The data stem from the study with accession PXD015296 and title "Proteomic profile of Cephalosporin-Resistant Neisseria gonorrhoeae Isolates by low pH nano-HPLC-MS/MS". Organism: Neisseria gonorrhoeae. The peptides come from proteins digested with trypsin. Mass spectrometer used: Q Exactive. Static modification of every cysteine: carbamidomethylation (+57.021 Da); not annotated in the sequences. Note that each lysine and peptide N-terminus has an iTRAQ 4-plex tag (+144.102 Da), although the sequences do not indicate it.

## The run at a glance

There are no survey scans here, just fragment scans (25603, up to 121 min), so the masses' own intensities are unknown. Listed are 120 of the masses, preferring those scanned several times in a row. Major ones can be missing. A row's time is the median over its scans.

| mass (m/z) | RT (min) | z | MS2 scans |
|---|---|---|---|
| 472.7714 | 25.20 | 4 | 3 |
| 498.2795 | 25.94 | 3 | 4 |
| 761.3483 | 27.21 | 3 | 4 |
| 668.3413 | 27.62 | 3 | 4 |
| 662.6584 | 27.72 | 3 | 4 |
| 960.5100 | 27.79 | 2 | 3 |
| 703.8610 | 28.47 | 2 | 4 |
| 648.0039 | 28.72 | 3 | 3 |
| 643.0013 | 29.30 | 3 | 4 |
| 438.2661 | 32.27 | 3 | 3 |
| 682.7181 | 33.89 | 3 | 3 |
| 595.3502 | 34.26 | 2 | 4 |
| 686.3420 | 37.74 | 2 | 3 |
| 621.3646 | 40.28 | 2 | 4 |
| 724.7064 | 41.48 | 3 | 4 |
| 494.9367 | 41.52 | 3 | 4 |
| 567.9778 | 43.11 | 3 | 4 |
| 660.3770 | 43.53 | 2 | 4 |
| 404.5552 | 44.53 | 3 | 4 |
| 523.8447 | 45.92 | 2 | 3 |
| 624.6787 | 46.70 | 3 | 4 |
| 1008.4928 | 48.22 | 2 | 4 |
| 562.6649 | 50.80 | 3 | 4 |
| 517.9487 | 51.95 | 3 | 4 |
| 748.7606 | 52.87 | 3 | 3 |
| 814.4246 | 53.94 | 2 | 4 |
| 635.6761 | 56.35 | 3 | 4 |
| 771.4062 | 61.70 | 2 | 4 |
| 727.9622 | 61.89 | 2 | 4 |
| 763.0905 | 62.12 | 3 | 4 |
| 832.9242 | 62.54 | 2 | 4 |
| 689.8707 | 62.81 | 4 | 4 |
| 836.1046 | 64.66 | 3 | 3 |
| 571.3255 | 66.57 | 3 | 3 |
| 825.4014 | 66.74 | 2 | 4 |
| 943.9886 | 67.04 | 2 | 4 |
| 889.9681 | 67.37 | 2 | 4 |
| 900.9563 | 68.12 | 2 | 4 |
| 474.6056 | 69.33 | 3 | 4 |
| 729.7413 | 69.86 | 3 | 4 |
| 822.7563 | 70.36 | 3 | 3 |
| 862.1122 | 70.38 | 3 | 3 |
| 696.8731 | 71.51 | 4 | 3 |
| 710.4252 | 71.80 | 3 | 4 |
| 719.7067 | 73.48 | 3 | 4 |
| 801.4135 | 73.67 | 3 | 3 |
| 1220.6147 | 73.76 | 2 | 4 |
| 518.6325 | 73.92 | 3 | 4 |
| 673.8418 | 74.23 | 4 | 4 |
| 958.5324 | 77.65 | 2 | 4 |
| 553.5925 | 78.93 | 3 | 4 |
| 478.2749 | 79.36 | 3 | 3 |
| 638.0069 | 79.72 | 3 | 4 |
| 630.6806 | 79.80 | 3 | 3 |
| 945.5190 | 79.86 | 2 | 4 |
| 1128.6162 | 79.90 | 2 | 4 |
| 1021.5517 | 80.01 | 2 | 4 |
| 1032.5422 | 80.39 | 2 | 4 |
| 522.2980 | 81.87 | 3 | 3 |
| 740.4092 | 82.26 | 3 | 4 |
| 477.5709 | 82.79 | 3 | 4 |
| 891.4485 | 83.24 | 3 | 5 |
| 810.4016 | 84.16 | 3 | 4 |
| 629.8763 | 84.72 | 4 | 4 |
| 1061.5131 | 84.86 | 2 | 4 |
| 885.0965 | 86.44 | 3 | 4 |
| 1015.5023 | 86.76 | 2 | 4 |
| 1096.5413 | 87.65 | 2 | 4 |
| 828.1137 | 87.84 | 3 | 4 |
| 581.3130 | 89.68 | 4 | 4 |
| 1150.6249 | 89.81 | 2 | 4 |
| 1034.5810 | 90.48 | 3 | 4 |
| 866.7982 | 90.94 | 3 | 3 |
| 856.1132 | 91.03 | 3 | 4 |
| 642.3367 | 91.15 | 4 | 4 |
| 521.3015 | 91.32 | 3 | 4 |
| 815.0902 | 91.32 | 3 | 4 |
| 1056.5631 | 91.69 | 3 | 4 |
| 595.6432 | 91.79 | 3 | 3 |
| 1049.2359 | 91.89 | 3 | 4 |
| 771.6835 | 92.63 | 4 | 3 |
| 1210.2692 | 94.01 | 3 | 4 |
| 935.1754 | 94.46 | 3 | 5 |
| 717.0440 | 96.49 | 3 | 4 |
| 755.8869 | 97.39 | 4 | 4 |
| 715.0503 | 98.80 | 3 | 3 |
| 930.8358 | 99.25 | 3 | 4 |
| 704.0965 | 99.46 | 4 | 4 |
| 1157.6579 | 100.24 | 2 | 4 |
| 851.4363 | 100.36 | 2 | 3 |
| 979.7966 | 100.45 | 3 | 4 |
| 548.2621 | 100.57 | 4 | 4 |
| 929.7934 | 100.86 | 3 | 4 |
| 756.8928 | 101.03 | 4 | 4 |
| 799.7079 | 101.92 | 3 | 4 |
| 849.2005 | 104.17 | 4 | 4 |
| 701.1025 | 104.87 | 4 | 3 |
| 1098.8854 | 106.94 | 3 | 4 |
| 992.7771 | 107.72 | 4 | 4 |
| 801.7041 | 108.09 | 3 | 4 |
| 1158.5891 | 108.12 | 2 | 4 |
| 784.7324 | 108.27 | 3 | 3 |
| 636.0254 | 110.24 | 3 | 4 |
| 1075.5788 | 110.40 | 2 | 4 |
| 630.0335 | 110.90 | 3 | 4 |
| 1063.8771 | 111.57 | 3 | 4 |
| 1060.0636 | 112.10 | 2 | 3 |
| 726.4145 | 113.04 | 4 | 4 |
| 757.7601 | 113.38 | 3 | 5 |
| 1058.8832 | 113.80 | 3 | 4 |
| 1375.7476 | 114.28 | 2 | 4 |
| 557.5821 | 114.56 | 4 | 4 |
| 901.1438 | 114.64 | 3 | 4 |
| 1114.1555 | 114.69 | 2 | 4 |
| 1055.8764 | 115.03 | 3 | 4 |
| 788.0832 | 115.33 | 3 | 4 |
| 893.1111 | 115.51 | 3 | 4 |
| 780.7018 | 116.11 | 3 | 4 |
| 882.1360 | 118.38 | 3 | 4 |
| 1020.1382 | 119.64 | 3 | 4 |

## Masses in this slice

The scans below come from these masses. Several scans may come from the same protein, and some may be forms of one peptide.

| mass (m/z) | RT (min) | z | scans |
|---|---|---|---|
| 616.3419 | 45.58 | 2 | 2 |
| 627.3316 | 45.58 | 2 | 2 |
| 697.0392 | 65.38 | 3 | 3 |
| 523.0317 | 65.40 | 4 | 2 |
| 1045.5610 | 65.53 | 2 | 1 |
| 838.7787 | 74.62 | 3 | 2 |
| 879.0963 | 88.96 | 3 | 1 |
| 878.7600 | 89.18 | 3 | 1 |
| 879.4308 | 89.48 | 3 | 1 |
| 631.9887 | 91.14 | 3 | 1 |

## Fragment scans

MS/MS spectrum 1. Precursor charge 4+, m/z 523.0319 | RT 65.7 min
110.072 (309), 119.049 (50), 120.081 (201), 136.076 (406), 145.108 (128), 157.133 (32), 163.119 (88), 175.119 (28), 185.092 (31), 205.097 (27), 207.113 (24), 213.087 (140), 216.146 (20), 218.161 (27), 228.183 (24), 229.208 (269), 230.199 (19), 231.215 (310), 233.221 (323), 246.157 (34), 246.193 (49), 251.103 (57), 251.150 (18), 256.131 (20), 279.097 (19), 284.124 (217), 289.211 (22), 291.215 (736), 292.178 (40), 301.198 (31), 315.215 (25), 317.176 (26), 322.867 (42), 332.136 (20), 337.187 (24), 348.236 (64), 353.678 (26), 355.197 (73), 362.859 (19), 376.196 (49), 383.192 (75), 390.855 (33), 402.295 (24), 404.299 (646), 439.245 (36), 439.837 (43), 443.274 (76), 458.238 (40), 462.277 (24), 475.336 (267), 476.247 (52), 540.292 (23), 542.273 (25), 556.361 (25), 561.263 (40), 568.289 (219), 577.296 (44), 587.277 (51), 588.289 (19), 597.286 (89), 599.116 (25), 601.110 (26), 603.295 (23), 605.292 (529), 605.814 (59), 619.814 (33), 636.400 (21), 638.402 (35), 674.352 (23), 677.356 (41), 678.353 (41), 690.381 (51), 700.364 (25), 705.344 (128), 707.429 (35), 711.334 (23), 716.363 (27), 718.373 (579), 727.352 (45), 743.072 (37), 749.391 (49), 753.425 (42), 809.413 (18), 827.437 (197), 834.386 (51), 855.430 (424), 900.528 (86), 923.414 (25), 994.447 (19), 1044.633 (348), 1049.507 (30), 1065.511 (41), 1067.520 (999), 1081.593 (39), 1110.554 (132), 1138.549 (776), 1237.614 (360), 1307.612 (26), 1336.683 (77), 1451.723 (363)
Annotated peaks: immonium H (110.072) | immonium Y (136.076) | whole tag (145.108) | int(PD-CO) (185.092) | int(PD) (213.087) | a1 (218.161) | b1 (246.157) | int(DY-CO) (251.103) | int(LH) (251.150) | int(DY) (279.097) | int(PDA) (284.124) | y1 (291.215) | int(PDAV) (383.192) | y2 (404.299) | b3-H2O (458.238) | y3 (475.336) | b3 (476.247) | a4 (577.296) | b4-H2O (587.277) | int(PDAVVD) (597.286) | b4 (605.292) | y4 (638.402) | a5 (690.381) | b5-H2O (700.364) | b5 (718.373) | y5 (753.425) | a6 (827.437) | b6 (855.430) | b8-H2O (1049.507) | b8 (1067.520) | a9 (1110.554) | b9 (1138.549) | b10 (1237.614) | b11 (1336.683) | b12 (1451.723)
Candidates:
1. TETELHPDAVVDYALK - confident

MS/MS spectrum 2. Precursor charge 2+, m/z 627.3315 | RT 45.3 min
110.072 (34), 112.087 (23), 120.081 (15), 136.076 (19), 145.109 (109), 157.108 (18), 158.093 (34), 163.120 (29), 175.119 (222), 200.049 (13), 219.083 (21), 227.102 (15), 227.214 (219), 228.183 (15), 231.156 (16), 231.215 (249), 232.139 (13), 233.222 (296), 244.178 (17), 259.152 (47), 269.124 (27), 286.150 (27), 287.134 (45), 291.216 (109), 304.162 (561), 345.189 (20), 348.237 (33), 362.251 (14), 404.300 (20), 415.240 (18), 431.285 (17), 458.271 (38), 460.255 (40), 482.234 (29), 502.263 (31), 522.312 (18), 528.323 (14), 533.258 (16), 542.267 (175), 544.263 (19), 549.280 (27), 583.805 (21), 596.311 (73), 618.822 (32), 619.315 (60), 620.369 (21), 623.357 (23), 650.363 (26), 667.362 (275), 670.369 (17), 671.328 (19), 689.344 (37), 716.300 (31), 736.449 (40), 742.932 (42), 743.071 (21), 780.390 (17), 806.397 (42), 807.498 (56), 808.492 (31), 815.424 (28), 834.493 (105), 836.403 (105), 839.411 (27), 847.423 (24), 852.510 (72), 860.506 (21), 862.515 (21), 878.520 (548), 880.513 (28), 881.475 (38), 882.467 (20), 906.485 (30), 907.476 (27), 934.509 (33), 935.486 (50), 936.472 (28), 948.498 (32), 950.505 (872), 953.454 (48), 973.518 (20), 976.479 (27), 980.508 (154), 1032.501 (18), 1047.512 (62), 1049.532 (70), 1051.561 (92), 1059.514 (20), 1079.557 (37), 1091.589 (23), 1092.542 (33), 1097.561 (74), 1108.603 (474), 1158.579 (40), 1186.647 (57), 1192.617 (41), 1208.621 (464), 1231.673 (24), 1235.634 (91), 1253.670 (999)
Annotated peaks: immonium R-NH3 (112.087) | whole tag (145.109) | y1-H2O (157.108) | y1-NH3 (158.093) | y1 (175.119) | a1 (231.156) | b1 (259.152) | y2-H2O (286.150) | y2-NH3 (287.134) | y2 (304.162) | b3 (415.240) | b4 (528.323) | precursor-NH3 2+ (618.822) | y7 (839.411) | b8 (950.505) | b9 (1079.557)
Candidates:
1. NVGITLADER with a sodium ion in place of a proton (+21.982 Da); the site is not settled - probable

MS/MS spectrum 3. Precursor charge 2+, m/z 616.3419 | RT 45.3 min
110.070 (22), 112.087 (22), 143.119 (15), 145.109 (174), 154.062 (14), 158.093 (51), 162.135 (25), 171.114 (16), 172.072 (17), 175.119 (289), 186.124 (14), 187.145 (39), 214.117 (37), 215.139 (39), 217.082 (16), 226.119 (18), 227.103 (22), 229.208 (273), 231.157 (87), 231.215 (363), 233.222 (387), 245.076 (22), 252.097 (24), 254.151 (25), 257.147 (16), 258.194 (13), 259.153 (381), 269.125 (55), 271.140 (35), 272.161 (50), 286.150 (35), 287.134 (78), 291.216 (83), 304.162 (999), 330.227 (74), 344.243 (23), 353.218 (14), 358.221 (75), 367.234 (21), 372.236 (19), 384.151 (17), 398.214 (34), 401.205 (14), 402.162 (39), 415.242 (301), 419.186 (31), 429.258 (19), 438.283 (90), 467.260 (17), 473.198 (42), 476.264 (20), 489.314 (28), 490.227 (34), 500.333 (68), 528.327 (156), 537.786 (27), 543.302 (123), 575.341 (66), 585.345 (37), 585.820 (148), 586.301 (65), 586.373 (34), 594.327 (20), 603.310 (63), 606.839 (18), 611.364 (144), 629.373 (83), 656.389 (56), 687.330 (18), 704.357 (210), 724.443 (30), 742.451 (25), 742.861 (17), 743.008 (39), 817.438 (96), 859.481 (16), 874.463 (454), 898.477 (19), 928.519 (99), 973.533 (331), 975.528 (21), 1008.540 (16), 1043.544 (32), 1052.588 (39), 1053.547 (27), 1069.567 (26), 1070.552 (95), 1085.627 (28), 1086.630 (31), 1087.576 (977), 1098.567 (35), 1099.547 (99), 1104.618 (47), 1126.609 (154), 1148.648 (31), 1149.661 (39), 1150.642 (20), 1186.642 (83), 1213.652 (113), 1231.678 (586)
Relative to scan 2, the neutral mass is about 21.98 Da lighter. Shared peaks include that scan's b1, b3, b4, y1 and y2. Shifted by that mass: scan 2's b8 to 928.519, y7 to 817.438.
Annotated peaks: immonium R-NH3 (112.087) | int(GI-CO) (143.119) | whole tag (145.109) | y1-NH3 (158.093) | int(GI) (171.114) | y1 (175.119) | int(IT-CO) (187.145) | int(IT) (215.139) | int(DE-CO) (217.082) | a1 (231.157) | int(DE) (245.076) | int(GIT-H2O) (254.151) | b1 (259.153) | int(GIT) (272.161) | y2-H2O (286.150) | y2-NH3 (287.134) | y2 (304.162) | a2 (330.227) | b2 (358.221) | b3-NH3 (398.214) | int(TLAD) (401.205) | y3-NH3 (402.162) | b3 (415.242) | y3 (419.186) | y4-NH3 (473.198) | y4 (490.227) | a4 (500.333) | b4 (528.327) | y5 (603.310) | b5-H2O (611.364) | b5 (629.373) | y6-NH3 (687.330) | y6 (704.357) | b6-H2O (724.443) | b6 (742.451) | y7 (817.438) | y8 (874.463) | b8 (928.519) | y9 (973.533) | precursor (1231.678)
Candidates:
1. NVGITLADER - confident
Looks chimeric with: GGLGNIHFK [z=2] - y1 (291.216) | b3 (372.236) | b4 (429.258) | y2 (438.283) | b5 (543.302) | y3 (575.341) | b6 (656.389)

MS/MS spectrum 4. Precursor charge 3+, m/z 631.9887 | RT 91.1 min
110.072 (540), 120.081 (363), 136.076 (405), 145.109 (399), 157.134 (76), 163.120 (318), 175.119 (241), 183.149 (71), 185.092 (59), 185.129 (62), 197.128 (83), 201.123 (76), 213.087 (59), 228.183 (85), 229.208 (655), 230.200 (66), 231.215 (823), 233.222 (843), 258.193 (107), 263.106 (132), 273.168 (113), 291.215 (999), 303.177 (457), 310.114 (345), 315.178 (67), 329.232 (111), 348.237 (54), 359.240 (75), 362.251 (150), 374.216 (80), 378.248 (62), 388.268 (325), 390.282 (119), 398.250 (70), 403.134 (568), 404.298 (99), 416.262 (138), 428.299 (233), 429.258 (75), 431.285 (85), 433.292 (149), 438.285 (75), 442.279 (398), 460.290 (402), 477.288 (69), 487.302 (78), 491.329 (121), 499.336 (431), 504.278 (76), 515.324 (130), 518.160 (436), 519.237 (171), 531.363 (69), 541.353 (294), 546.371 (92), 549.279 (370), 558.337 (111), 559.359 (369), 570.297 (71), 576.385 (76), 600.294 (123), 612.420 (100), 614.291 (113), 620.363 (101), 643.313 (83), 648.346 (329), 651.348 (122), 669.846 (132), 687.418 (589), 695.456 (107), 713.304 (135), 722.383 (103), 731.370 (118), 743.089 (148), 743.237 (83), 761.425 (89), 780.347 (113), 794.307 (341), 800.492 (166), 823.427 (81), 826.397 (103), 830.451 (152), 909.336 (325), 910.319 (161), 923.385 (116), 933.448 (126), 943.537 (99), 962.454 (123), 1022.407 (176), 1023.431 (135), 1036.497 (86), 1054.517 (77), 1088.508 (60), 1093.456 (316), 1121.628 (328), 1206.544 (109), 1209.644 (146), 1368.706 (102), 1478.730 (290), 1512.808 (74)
Annotated peaks: none made
Candidates: unknown

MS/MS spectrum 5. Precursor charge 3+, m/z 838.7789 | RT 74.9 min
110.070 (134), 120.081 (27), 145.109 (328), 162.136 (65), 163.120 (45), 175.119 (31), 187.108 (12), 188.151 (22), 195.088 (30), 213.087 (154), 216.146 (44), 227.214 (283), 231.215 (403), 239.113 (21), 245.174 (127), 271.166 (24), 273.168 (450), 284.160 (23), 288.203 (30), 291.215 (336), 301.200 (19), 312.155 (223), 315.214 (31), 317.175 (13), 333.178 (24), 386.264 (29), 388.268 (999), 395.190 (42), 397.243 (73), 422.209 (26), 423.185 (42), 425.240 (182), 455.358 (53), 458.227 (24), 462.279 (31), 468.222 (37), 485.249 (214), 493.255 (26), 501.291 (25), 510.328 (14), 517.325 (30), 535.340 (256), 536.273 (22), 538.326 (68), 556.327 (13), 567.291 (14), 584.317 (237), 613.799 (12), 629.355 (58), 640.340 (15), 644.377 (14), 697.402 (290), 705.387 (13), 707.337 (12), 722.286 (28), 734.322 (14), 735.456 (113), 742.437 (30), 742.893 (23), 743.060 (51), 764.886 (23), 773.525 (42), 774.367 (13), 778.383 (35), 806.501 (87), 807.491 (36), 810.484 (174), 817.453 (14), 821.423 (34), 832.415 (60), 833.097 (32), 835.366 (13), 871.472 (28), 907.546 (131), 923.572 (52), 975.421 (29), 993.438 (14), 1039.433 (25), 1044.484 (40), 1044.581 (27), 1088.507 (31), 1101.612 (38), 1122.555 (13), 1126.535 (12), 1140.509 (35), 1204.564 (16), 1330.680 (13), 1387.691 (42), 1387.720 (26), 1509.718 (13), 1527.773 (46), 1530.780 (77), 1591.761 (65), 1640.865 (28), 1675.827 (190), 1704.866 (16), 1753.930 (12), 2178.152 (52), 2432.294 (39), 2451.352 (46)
Annotated peaks: immonium H (110.070) | immonium F (120.081) | whole tag (145.109) | int(GH) (195.088) | int(PD) (213.087) | int(HT) (239.113) | a1 (245.174) | b1 (273.168) | y1 (291.215) | int(PDV) (312.155) | y2 (388.268) | int(PDVL) (425.240) | b3-NH3 (468.222) | b3 (485.249) | y3-H2O (517.325) | y3 (535.340) | int(PDVLI) (538.326) | b4-NH3 (567.291) | b4 (584.317) | b5 (697.402) | y5 (735.456) | y6 (806.501) | b6 (810.484) | precursor-CH4SO 3+ (817.453) | precursor-NH3 3+ (833.097) | y7 (907.546) | b7 (923.572) | y8 (1044.581) | y9 (1101.612) | y11 (1330.680) | y12 (1387.720) | y14-CH4SO (1527.773) | y14 (1591.761) | y15-CH4SO (1640.865) | y15 (1704.866) | y16-CH4SO (1753.930)
Candidates:
1. QPDVLILGM[Oxidation]GNDGHTASIFPK - confident

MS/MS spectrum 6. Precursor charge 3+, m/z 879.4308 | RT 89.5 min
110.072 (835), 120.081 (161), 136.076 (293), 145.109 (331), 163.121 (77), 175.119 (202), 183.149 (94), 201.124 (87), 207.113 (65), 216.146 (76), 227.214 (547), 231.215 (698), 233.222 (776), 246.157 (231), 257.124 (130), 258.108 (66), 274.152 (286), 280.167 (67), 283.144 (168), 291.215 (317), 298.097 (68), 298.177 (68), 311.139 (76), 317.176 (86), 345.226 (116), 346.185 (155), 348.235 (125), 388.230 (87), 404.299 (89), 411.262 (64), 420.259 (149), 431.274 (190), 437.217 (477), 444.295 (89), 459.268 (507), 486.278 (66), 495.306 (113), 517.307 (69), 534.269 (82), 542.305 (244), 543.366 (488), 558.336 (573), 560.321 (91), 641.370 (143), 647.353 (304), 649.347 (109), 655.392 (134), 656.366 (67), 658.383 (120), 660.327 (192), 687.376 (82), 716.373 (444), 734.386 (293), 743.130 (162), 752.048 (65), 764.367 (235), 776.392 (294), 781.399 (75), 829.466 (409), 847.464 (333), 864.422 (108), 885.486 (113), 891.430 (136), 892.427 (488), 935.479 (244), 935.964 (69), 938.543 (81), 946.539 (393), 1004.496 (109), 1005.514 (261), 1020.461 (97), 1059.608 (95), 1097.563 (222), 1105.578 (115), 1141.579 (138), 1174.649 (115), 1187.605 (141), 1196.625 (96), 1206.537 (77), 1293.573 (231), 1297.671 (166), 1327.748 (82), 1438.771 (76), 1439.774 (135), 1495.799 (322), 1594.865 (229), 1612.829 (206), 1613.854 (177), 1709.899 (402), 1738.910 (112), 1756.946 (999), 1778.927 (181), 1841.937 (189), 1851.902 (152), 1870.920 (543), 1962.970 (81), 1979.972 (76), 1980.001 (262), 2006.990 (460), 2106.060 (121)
Annotated peaks: immonium H (110.072) | immonium F (120.081) | immonium Y (136.076) | whole tag (145.109) | a1 (246.157) | b1 (274.152) | int(PIS-H2O) (280.167) | int(PIS) (298.177) | int(PISL) (411.262) | b2 (437.217) | b3 (534.269) | b4 (647.353) | b5-H2O (716.373) | b5 (734.386) | b6-H2O (829.466) | b6 (847.464) | b7 (946.539) | b9 (1174.649) | b11 (1439.774) | b14 (1709.899) | b16 (2006.990) | b17 (2106.060)
Candidates:
1. EYPISLVLN[Deamidated]HQGVNCHVFYAE as its M+2 isotope - likely
2. EYPISLVLNHQGVN[Deamidated]CHVFYAE as its M+2 isotope - unlikely

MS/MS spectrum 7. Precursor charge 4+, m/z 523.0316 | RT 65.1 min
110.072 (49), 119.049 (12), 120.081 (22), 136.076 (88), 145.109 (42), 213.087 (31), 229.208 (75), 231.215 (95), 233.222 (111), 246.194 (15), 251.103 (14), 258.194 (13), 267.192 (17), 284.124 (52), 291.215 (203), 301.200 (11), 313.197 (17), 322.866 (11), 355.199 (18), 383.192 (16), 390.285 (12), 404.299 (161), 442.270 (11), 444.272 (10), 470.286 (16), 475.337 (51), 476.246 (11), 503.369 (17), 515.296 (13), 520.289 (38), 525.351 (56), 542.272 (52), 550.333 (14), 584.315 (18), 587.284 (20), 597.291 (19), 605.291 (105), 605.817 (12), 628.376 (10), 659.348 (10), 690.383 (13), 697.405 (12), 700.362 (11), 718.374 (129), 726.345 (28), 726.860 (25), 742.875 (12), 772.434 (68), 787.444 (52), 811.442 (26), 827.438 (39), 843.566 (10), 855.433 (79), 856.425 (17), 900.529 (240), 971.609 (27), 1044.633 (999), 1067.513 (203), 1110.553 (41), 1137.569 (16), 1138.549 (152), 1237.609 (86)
The same precursor as scan 1. The peaks in common include that scan's b5, b6, b8, b9, b10, y1, y2 and y3.
Annotated peaks: immonium H (110.072) | immonium Y (136.076) | whole tag (145.109) | int(PDA) (284.124) | y1 (291.215) | int(PDAV) (383.192) | y2 (404.299) | y3 (475.337) | b3 (476.246) | b4-H2O (587.284) | int(PDAVVD) (597.291) | b4 (605.291) | a5 (690.383) | b5-H2O (700.362) | b5 (718.374) | a6 (827.438) | b6 (855.433) | b8 (1067.513) | a9 (1110.553) | b9 (1138.549) | b10 (1237.609)
Candidates:
1. TETELHPDAVVDYALK - confident

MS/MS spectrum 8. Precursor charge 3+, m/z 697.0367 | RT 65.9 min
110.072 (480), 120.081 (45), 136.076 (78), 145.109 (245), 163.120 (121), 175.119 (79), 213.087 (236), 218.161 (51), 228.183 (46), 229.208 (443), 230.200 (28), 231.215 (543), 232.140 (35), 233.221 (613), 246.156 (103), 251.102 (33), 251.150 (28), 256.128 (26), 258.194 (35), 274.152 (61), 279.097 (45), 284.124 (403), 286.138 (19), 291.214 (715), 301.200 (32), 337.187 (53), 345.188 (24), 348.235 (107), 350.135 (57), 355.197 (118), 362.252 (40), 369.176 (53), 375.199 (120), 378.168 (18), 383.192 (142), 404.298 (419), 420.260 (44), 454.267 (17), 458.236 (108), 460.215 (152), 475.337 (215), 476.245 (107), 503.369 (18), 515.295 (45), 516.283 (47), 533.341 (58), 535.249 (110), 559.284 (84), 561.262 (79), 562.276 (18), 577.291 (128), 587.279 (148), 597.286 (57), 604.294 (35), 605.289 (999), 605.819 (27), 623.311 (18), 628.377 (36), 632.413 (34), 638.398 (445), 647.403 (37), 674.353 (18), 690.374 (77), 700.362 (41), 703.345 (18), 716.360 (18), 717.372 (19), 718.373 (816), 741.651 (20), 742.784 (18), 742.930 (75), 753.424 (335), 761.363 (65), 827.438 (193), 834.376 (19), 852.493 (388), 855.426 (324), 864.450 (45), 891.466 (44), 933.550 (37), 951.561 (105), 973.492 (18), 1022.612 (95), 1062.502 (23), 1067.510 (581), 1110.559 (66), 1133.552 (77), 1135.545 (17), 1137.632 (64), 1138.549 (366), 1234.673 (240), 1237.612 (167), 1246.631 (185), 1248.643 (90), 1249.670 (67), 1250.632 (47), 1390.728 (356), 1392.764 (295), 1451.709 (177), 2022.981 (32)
Same neutral mass as scan 7, in a different charge state. Shared peaks include scan 7's b5, b6, b8, b9, b10, y1, y2 and y3.
Annotated peaks: immonium H (110.072) | immonium Y (136.076) | whole tag (145.109) | int(PD) (213.087) | a1 (218.161) | b1 (246.156) | int(DY-CO) (251.102) | int(LH) (251.150) | int(DY) (279.097) | int(PDA) (284.124) | int(DAV) (286.138) | y1 (291.214) | int(DYA) (350.135) | b2 (375.199) | int(VDY) (378.168) | int(PDAV) (383.192) | y2 (404.298) | b3-H2O (458.236) | y3 (475.337) | b3 (476.245) | a4 (577.291) | b4-H2O (587.279) | int(PDAVVD) (597.286) | b4 (605.289) | y4 (638.398) | a5 (690.374) | b5-H2O (700.362) | b5 (718.373) | y5 (753.424) | a6 (827.438) | y6 (852.493) | b6 (855.426) | y7-H2O (933.550) | y7 (951.561) | b8 (1067.510) | a9 (1110.559) | y9 (1137.632) | b9 (1138.549) | y10 (1234.673) | b10 (1237.612) | b12 (1451.709)
Candidates:
1. TETELHPDAVVDYALK - confident

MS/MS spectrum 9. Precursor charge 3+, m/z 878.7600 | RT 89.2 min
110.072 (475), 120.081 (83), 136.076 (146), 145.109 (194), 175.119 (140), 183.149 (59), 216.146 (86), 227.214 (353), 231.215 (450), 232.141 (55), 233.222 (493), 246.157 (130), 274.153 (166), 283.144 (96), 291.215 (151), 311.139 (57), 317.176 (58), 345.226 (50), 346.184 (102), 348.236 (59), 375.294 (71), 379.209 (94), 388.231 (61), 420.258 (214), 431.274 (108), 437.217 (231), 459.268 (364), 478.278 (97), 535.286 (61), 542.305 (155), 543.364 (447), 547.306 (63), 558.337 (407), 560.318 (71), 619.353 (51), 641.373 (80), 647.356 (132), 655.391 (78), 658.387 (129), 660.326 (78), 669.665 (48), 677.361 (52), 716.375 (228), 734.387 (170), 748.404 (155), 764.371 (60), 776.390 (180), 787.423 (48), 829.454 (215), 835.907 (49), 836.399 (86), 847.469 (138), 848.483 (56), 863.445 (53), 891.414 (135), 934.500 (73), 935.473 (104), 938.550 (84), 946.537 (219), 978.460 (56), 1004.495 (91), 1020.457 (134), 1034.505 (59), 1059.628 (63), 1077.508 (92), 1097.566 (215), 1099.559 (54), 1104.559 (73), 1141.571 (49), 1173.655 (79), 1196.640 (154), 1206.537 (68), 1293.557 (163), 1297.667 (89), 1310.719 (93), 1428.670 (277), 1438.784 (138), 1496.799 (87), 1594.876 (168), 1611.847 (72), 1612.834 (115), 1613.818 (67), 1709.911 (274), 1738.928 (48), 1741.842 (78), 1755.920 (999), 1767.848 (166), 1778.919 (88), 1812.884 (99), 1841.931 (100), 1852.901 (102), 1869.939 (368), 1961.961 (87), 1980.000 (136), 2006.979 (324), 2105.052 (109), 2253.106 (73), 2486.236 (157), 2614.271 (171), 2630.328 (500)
Annotated peaks: immonium H (110.072) | immonium F (120.081) | immonium Y (136.076) | whole tag (145.109) | a1 (246.157) | b1 (274.153) | b2 (437.217) | b4 (647.356) | b5-H2O (716.375) | b5 (734.387) | b12 2+ (748.404) | b6-H2O (829.454) | b6 (847.469) | b15 2+ (935.473) | b7 (946.537) | b8 (1059.628) | y19 2+ (1099.559) | b9 (1173.655) | b10 (1310.719) | b11 (1438.784) | b13 (1594.876) | b14 (1709.911) | a15 (1841.931) | b15-NH3 (1852.901) | b15 (1869.939) | b16 (2006.979) | b18 (2253.106)
Candidates:
1. EYPISLVLNHQGVN[Deamidated]CHVFYAE - probable

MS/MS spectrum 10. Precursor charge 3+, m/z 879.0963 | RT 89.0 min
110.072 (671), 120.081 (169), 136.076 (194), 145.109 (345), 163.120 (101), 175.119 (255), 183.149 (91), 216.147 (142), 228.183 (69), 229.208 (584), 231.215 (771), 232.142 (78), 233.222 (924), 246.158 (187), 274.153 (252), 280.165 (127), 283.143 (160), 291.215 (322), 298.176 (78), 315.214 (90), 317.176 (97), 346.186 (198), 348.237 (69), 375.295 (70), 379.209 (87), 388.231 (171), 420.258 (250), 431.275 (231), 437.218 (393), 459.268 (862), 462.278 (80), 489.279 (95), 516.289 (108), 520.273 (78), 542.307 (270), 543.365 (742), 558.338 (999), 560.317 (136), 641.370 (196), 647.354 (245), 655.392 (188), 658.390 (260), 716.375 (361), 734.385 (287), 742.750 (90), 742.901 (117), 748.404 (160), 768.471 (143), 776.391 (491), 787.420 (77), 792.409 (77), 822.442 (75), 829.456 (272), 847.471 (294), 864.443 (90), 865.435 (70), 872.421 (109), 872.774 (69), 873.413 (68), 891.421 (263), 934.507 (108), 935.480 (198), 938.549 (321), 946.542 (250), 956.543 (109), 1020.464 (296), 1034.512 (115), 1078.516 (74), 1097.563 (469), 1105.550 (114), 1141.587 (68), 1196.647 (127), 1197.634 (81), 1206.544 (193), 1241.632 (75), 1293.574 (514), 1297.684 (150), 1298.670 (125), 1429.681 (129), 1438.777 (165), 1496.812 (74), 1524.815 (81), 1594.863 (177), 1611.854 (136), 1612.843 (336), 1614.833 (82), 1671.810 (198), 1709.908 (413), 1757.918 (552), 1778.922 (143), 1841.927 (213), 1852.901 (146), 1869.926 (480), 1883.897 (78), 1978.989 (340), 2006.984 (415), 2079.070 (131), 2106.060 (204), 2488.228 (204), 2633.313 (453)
Annotated peaks: immonium H (110.072) | immonium F (120.081) | immonium Y (136.076) | whole tag (145.109) | a1 (246.158) | b1 (274.153) | int(PIS-H2O) (280.165) | int(PIS) (298.176) | b2 (437.218) | b4 (647.354) | b5-H2O (716.375) | b5 (734.385) | b12 2+ (748.404) | b6-H2O (829.456) | b6 (847.471) | precursor-H2O 3+ (872.774) | b15 2+ (935.480) | b7 (946.542) | b11 (1438.777) | b13 (1594.863) | b14 (1709.908) | a15 (1841.927) | b15-NH3 (1852.901) | b15 (1869.926) | y16-NH3 (1883.897) | a16 (1978.989) | b16 (2006.984) | b17 (2106.060)
Candidates:
1. EYPISLVLNHQGVN[Deamidated]CHVFYAE as its M+1 isotope - likely

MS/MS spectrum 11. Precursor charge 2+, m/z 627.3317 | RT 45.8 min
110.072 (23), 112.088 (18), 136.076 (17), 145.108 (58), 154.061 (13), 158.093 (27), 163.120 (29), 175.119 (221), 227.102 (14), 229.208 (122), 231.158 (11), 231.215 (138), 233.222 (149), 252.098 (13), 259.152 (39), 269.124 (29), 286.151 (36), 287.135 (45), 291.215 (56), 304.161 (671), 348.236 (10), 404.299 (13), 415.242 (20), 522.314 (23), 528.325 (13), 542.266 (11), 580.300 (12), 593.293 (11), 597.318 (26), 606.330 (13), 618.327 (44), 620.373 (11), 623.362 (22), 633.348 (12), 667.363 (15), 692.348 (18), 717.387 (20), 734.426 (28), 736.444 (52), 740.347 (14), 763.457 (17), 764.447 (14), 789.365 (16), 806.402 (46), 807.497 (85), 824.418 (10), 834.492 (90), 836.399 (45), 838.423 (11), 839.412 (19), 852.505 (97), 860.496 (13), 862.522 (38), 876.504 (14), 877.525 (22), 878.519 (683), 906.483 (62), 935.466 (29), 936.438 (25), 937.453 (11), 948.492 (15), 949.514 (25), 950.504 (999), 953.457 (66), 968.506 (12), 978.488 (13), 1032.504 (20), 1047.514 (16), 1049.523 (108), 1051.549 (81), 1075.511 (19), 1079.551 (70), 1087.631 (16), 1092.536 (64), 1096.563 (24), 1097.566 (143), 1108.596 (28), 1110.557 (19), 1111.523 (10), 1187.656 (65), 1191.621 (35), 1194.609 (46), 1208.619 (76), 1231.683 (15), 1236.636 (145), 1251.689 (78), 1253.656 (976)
The same precursor as scan 2. The peaks in common include that scan's b1, b3, b4, b8, b9, y1 and y2.
Annotated peaks: immonium R-NH3 (112.088) | whole tag (145.108) | y1-NH3 (158.093) | y1 (175.119) | a1 (231.158) | b1 (259.152) | y2-H2O (286.151) | y2-NH3 (287.135) | y2 (304.161) | b3 (415.242) | b4 (528.325) | precursor-H2O 2+ (618.327) | b8 (950.504) | y9-NH3 (978.488) | a9 (1051.549) | b9 (1079.551) | precursor (1253.656)
Candidates:
1. NVGITLADER plus a sodium ion in place of a proton (+21.982 Da), site not determined - probable

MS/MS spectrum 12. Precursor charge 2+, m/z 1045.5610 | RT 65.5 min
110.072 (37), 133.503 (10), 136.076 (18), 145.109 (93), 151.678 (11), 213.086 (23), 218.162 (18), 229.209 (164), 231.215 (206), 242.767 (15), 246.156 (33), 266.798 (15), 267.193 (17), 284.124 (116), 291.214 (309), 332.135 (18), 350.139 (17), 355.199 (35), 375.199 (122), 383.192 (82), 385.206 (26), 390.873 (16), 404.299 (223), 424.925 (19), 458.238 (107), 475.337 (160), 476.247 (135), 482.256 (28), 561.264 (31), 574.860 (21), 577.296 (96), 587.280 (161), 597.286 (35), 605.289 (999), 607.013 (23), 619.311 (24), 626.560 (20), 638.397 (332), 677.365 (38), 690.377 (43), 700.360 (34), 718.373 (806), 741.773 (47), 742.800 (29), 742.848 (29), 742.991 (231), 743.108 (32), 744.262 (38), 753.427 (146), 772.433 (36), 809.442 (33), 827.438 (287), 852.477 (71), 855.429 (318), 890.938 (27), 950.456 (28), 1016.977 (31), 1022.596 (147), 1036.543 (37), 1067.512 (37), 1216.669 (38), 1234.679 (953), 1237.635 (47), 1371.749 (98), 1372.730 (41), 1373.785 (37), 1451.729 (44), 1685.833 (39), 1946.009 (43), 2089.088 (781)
Annotated peaks: immonium H (110.072) | immonium Y (136.076) | whole tag (145.109) | int(PD) (213.086) | a1 (218.162) | b1 (246.156) | int(PDA) (284.124) | y1 (291.214) | b2 (375.199) | int(PDAV) (383.192) | int(DAVV) (385.206) | y2 (404.299) | b3-H2O (458.238) | y3 (475.337) | b3 (476.247) | a4 (577.296) | b4-H2O (587.280) | int(PDAVVD) (597.286) | b4 (605.289) | b10 2+ (619.311) | y4 (638.397) | y11-H2O 2+ (677.365) | a5 (690.377) | b5-H2O (700.360) | b5 (718.373) | y5 (753.427) | a6 (827.438) | b6 (855.429) | b15-H2O 2+ (890.938) | y8 (1022.596) | precursor-NH3 2+ (1036.543) | b8 (1067.512) | y10-H2O (1216.669) | y10 (1234.679) | b10 (1237.635) | y11 (1371.749) | b12 (1451.729) | b14 (1685.833)
Candidates:
1. TETELHPDAVVDYALK as its M+1 isotope - confident

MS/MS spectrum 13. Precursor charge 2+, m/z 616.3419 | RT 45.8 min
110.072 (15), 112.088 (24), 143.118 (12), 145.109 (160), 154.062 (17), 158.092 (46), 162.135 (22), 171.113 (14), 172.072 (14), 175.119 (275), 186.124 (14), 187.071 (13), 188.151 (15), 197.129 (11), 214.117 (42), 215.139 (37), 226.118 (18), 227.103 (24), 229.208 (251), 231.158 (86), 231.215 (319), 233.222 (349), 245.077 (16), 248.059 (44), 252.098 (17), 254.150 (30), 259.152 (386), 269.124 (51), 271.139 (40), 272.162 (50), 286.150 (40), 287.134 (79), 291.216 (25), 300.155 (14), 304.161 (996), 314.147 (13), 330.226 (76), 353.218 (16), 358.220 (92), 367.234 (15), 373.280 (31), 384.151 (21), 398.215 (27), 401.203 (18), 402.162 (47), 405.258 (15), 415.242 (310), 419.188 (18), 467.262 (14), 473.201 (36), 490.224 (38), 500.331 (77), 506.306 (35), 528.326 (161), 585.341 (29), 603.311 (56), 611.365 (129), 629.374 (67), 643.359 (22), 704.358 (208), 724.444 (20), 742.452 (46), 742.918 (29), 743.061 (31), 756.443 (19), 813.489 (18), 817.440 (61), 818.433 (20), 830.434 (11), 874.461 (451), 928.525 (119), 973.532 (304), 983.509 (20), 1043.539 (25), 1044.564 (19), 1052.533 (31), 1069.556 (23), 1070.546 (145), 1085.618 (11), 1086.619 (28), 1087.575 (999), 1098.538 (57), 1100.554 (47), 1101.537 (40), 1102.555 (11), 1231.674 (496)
The same precursor as scan 3. Recurring here: scan 3's y2, y3, y4, y5, y6, y7, y8 and y9.
Annotated peaks: immonium R-NH3 (112.088) | int(GI-CO) (143.118) | whole tag (145.109) | y1-NH3 (158.092) | int(GI) (171.113) | y1 (175.119) | int(AD) (187.071) | int(IT-H2O) (197.129) | int(IT) (215.139) | a1 (231.158) | int(DE) (245.077) | int(GIT-H2O) (254.150) | b1 (259.152) | int(GIT) (272.162) | y2-H2O (286.150) | y2-NH3 (287.134) | int(LAD) (300.155) | y2 (304.161) | a2 (330.226) | b2 (358.220) | b3-NH3 (398.215) | int(TLAD) (401.203) | y3-NH3 (402.162) | b3 (415.242) | y3 (419.188) | y4-NH3 (473.201) | y4 (490.224) | a4 (500.331) | b4 (528.326) | y5 (603.311) | b5-H2O (611.365) | b5 (629.374) | y6 (704.358) | b6-H2O (724.444) | b6 (742.452) | b7 (813.489) | y7 (817.440) | y8 (874.461) | b8 (928.525) | y9 (973.532) | precursor (1231.674)
Candidates:
1. NVGITLADER - confident

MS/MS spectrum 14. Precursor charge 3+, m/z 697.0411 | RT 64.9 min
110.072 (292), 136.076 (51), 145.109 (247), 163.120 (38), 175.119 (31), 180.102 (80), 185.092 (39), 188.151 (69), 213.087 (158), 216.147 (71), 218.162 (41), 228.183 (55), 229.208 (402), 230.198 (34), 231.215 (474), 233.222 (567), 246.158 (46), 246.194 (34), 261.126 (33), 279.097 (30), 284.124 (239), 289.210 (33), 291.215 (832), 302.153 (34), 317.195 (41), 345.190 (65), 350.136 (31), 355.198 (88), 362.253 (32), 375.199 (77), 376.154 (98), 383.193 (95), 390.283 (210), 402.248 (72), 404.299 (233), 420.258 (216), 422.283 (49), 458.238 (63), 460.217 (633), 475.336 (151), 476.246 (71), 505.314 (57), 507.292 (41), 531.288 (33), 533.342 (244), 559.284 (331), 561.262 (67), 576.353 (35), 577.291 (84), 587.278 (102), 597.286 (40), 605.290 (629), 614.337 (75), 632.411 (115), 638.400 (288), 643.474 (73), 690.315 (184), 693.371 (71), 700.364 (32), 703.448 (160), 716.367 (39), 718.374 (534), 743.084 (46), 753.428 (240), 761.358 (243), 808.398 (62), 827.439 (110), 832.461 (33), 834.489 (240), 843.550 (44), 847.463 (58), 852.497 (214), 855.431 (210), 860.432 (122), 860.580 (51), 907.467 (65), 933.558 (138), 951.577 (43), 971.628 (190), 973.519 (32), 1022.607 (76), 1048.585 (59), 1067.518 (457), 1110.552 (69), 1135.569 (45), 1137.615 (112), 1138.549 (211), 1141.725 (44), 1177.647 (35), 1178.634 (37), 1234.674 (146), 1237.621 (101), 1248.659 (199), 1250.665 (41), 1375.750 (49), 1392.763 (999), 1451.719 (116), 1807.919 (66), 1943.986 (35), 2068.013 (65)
Same neutral mass as scan 1, at another charge. The peaks in common include scan 1's b9, b10, b12, y1, y2, y3, y4 and y5.
Annotated peaks: immonium H (110.072) | immonium Y (136.076) | whole tag (145.109) | a1 (218.162) | b1 (246.158) | int(PDA) (284.124) | y1 (291.215) | int(DYA) (350.136) | b2 (375.199) | int(PDAV) (383.193) | y2 (404.299) | b3-H2O (458.238) | y3 (475.336) | b3 (476.246) | b4-H2O (587.278) | int(PDAVVD) (597.286) | b4 (605.290) | y4 (638.400) | b5-H2O (700.364) | b5 (718.374) | y5 (753.428) | a6 (827.439) | y6-H2O (834.489) | y6 (852.497) | b6 (855.431) | y7-H2O (933.558) | y8 (1022.607) | b8 (1067.518) | a9 (1110.552) | b9 (1138.549) | y10 (1234.674) | b10 (1237.621) | b12 (1451.719)
Candidates:
1. TETELHPDAVVDYALK - confident
Looks chimeric with: AEDVMAVIEK [z=2] - b2 (345.190) | y2 (420.258) | b3 (460.217) | y3 (533.342) | b4 (559.284) | y4 (632.411) | y5 (703.448) | b6 (761.358) | b7 (860.432) | b8 (973.519) | y8 (1048.585)

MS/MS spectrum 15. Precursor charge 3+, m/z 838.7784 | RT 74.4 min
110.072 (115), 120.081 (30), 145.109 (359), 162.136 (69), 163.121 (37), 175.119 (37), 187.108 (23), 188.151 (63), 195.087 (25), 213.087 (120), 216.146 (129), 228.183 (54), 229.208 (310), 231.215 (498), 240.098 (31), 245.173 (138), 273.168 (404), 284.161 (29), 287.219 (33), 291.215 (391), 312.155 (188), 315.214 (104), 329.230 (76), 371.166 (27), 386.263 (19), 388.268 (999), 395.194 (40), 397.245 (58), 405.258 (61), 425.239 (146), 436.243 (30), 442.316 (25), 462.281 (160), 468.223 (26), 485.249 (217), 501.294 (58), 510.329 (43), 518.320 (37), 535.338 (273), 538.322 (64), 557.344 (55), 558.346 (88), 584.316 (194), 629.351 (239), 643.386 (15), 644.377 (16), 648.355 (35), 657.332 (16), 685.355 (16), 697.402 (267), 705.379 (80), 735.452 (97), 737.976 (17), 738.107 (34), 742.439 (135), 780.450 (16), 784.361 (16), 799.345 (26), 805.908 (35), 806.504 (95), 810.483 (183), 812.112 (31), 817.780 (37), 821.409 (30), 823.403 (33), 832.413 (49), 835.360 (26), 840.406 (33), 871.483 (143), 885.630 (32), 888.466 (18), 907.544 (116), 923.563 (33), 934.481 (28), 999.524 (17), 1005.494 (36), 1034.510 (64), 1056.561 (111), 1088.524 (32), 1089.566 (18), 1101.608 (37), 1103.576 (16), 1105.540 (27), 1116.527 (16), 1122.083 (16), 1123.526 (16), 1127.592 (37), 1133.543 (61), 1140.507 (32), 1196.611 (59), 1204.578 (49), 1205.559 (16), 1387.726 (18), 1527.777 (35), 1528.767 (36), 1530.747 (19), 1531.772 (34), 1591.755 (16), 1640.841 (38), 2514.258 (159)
The same precursor as scan 5. Recurring here: scan 5's y1, y2, y3, y5, y7, y9, y12 and y14.
Annotated peaks: immonium H (110.072) | immonium F (120.081) | whole tag (145.109) | int(GH) (195.087) | int(PD) (213.087) | a1 (245.173) | b1 (273.168) | y1 (291.215) | int(PDV) (312.155) | y2 (388.268) | int(PDVL) (425.239) | b3-NH3 (468.223) | b3 (485.249) | y3 (535.338) | int(PDVLI) (538.322) | b4 (584.316) | y11-NH3 2+ (657.332) | y12-H2O 2+ (685.355) | b5 (697.402) | y5 (735.452) | b6 (810.483) | y7 (907.544) | b7 (923.563) | y9 (1101.608) | b20-H2O 2+ (1103.576) | y12 (1387.726) | y14-CH4SO (1527.777) | y14 (1591.755) | y15-CH4SO (1640.841)
Candidates:
1. QPDVLILGM[Oxidation]GNDGHTASIFPK - confident

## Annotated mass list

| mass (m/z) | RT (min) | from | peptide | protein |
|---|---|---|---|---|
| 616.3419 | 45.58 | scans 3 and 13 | NVGITLADER | pgl |
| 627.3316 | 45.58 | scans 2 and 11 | NVGITLADER and a sodium ion in place of a proton (+21.982 Da), position not fixed by the fragments | pgl |
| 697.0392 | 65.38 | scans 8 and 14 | TETELHPDAVVDYALK | pgl |
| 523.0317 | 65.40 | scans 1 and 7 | TETELHPDAVVDYALK | pgl |
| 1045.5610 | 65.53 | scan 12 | TETELHPDAVVDYALK as its M+1 isotope | pgl |
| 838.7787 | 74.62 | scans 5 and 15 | QPDVLILGM[Oxidation]GNDGHTASIFPK | pgl |
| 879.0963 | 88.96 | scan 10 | EYPISLVLNHQGVN[Deamidated]CHVFYAE as its M+1 isotope (uncertain) | pgl, if the peptide is right |
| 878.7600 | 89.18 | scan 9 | EYPISLVLNHQGVN[Deamidated]CHVFYAE | pgl |
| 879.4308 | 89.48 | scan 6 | EYPISLVLN[Deamidated]HQGVNCHVFYAE as its M+2 isotope (uncertain) | pgl |
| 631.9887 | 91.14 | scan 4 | unknown | - |

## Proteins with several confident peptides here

- Scans 1, 2, 3, 5, 6, 7, 8, 9, 11, 12, 13, 14 and 15: 4 peptides of 6-phosphogluconolactonase (pgl, A0A1D3F2S1). These scans cover residues 61-70, 107-122, 126-146 and 211-231 of its 231 residues. Scan 10 may belong here too.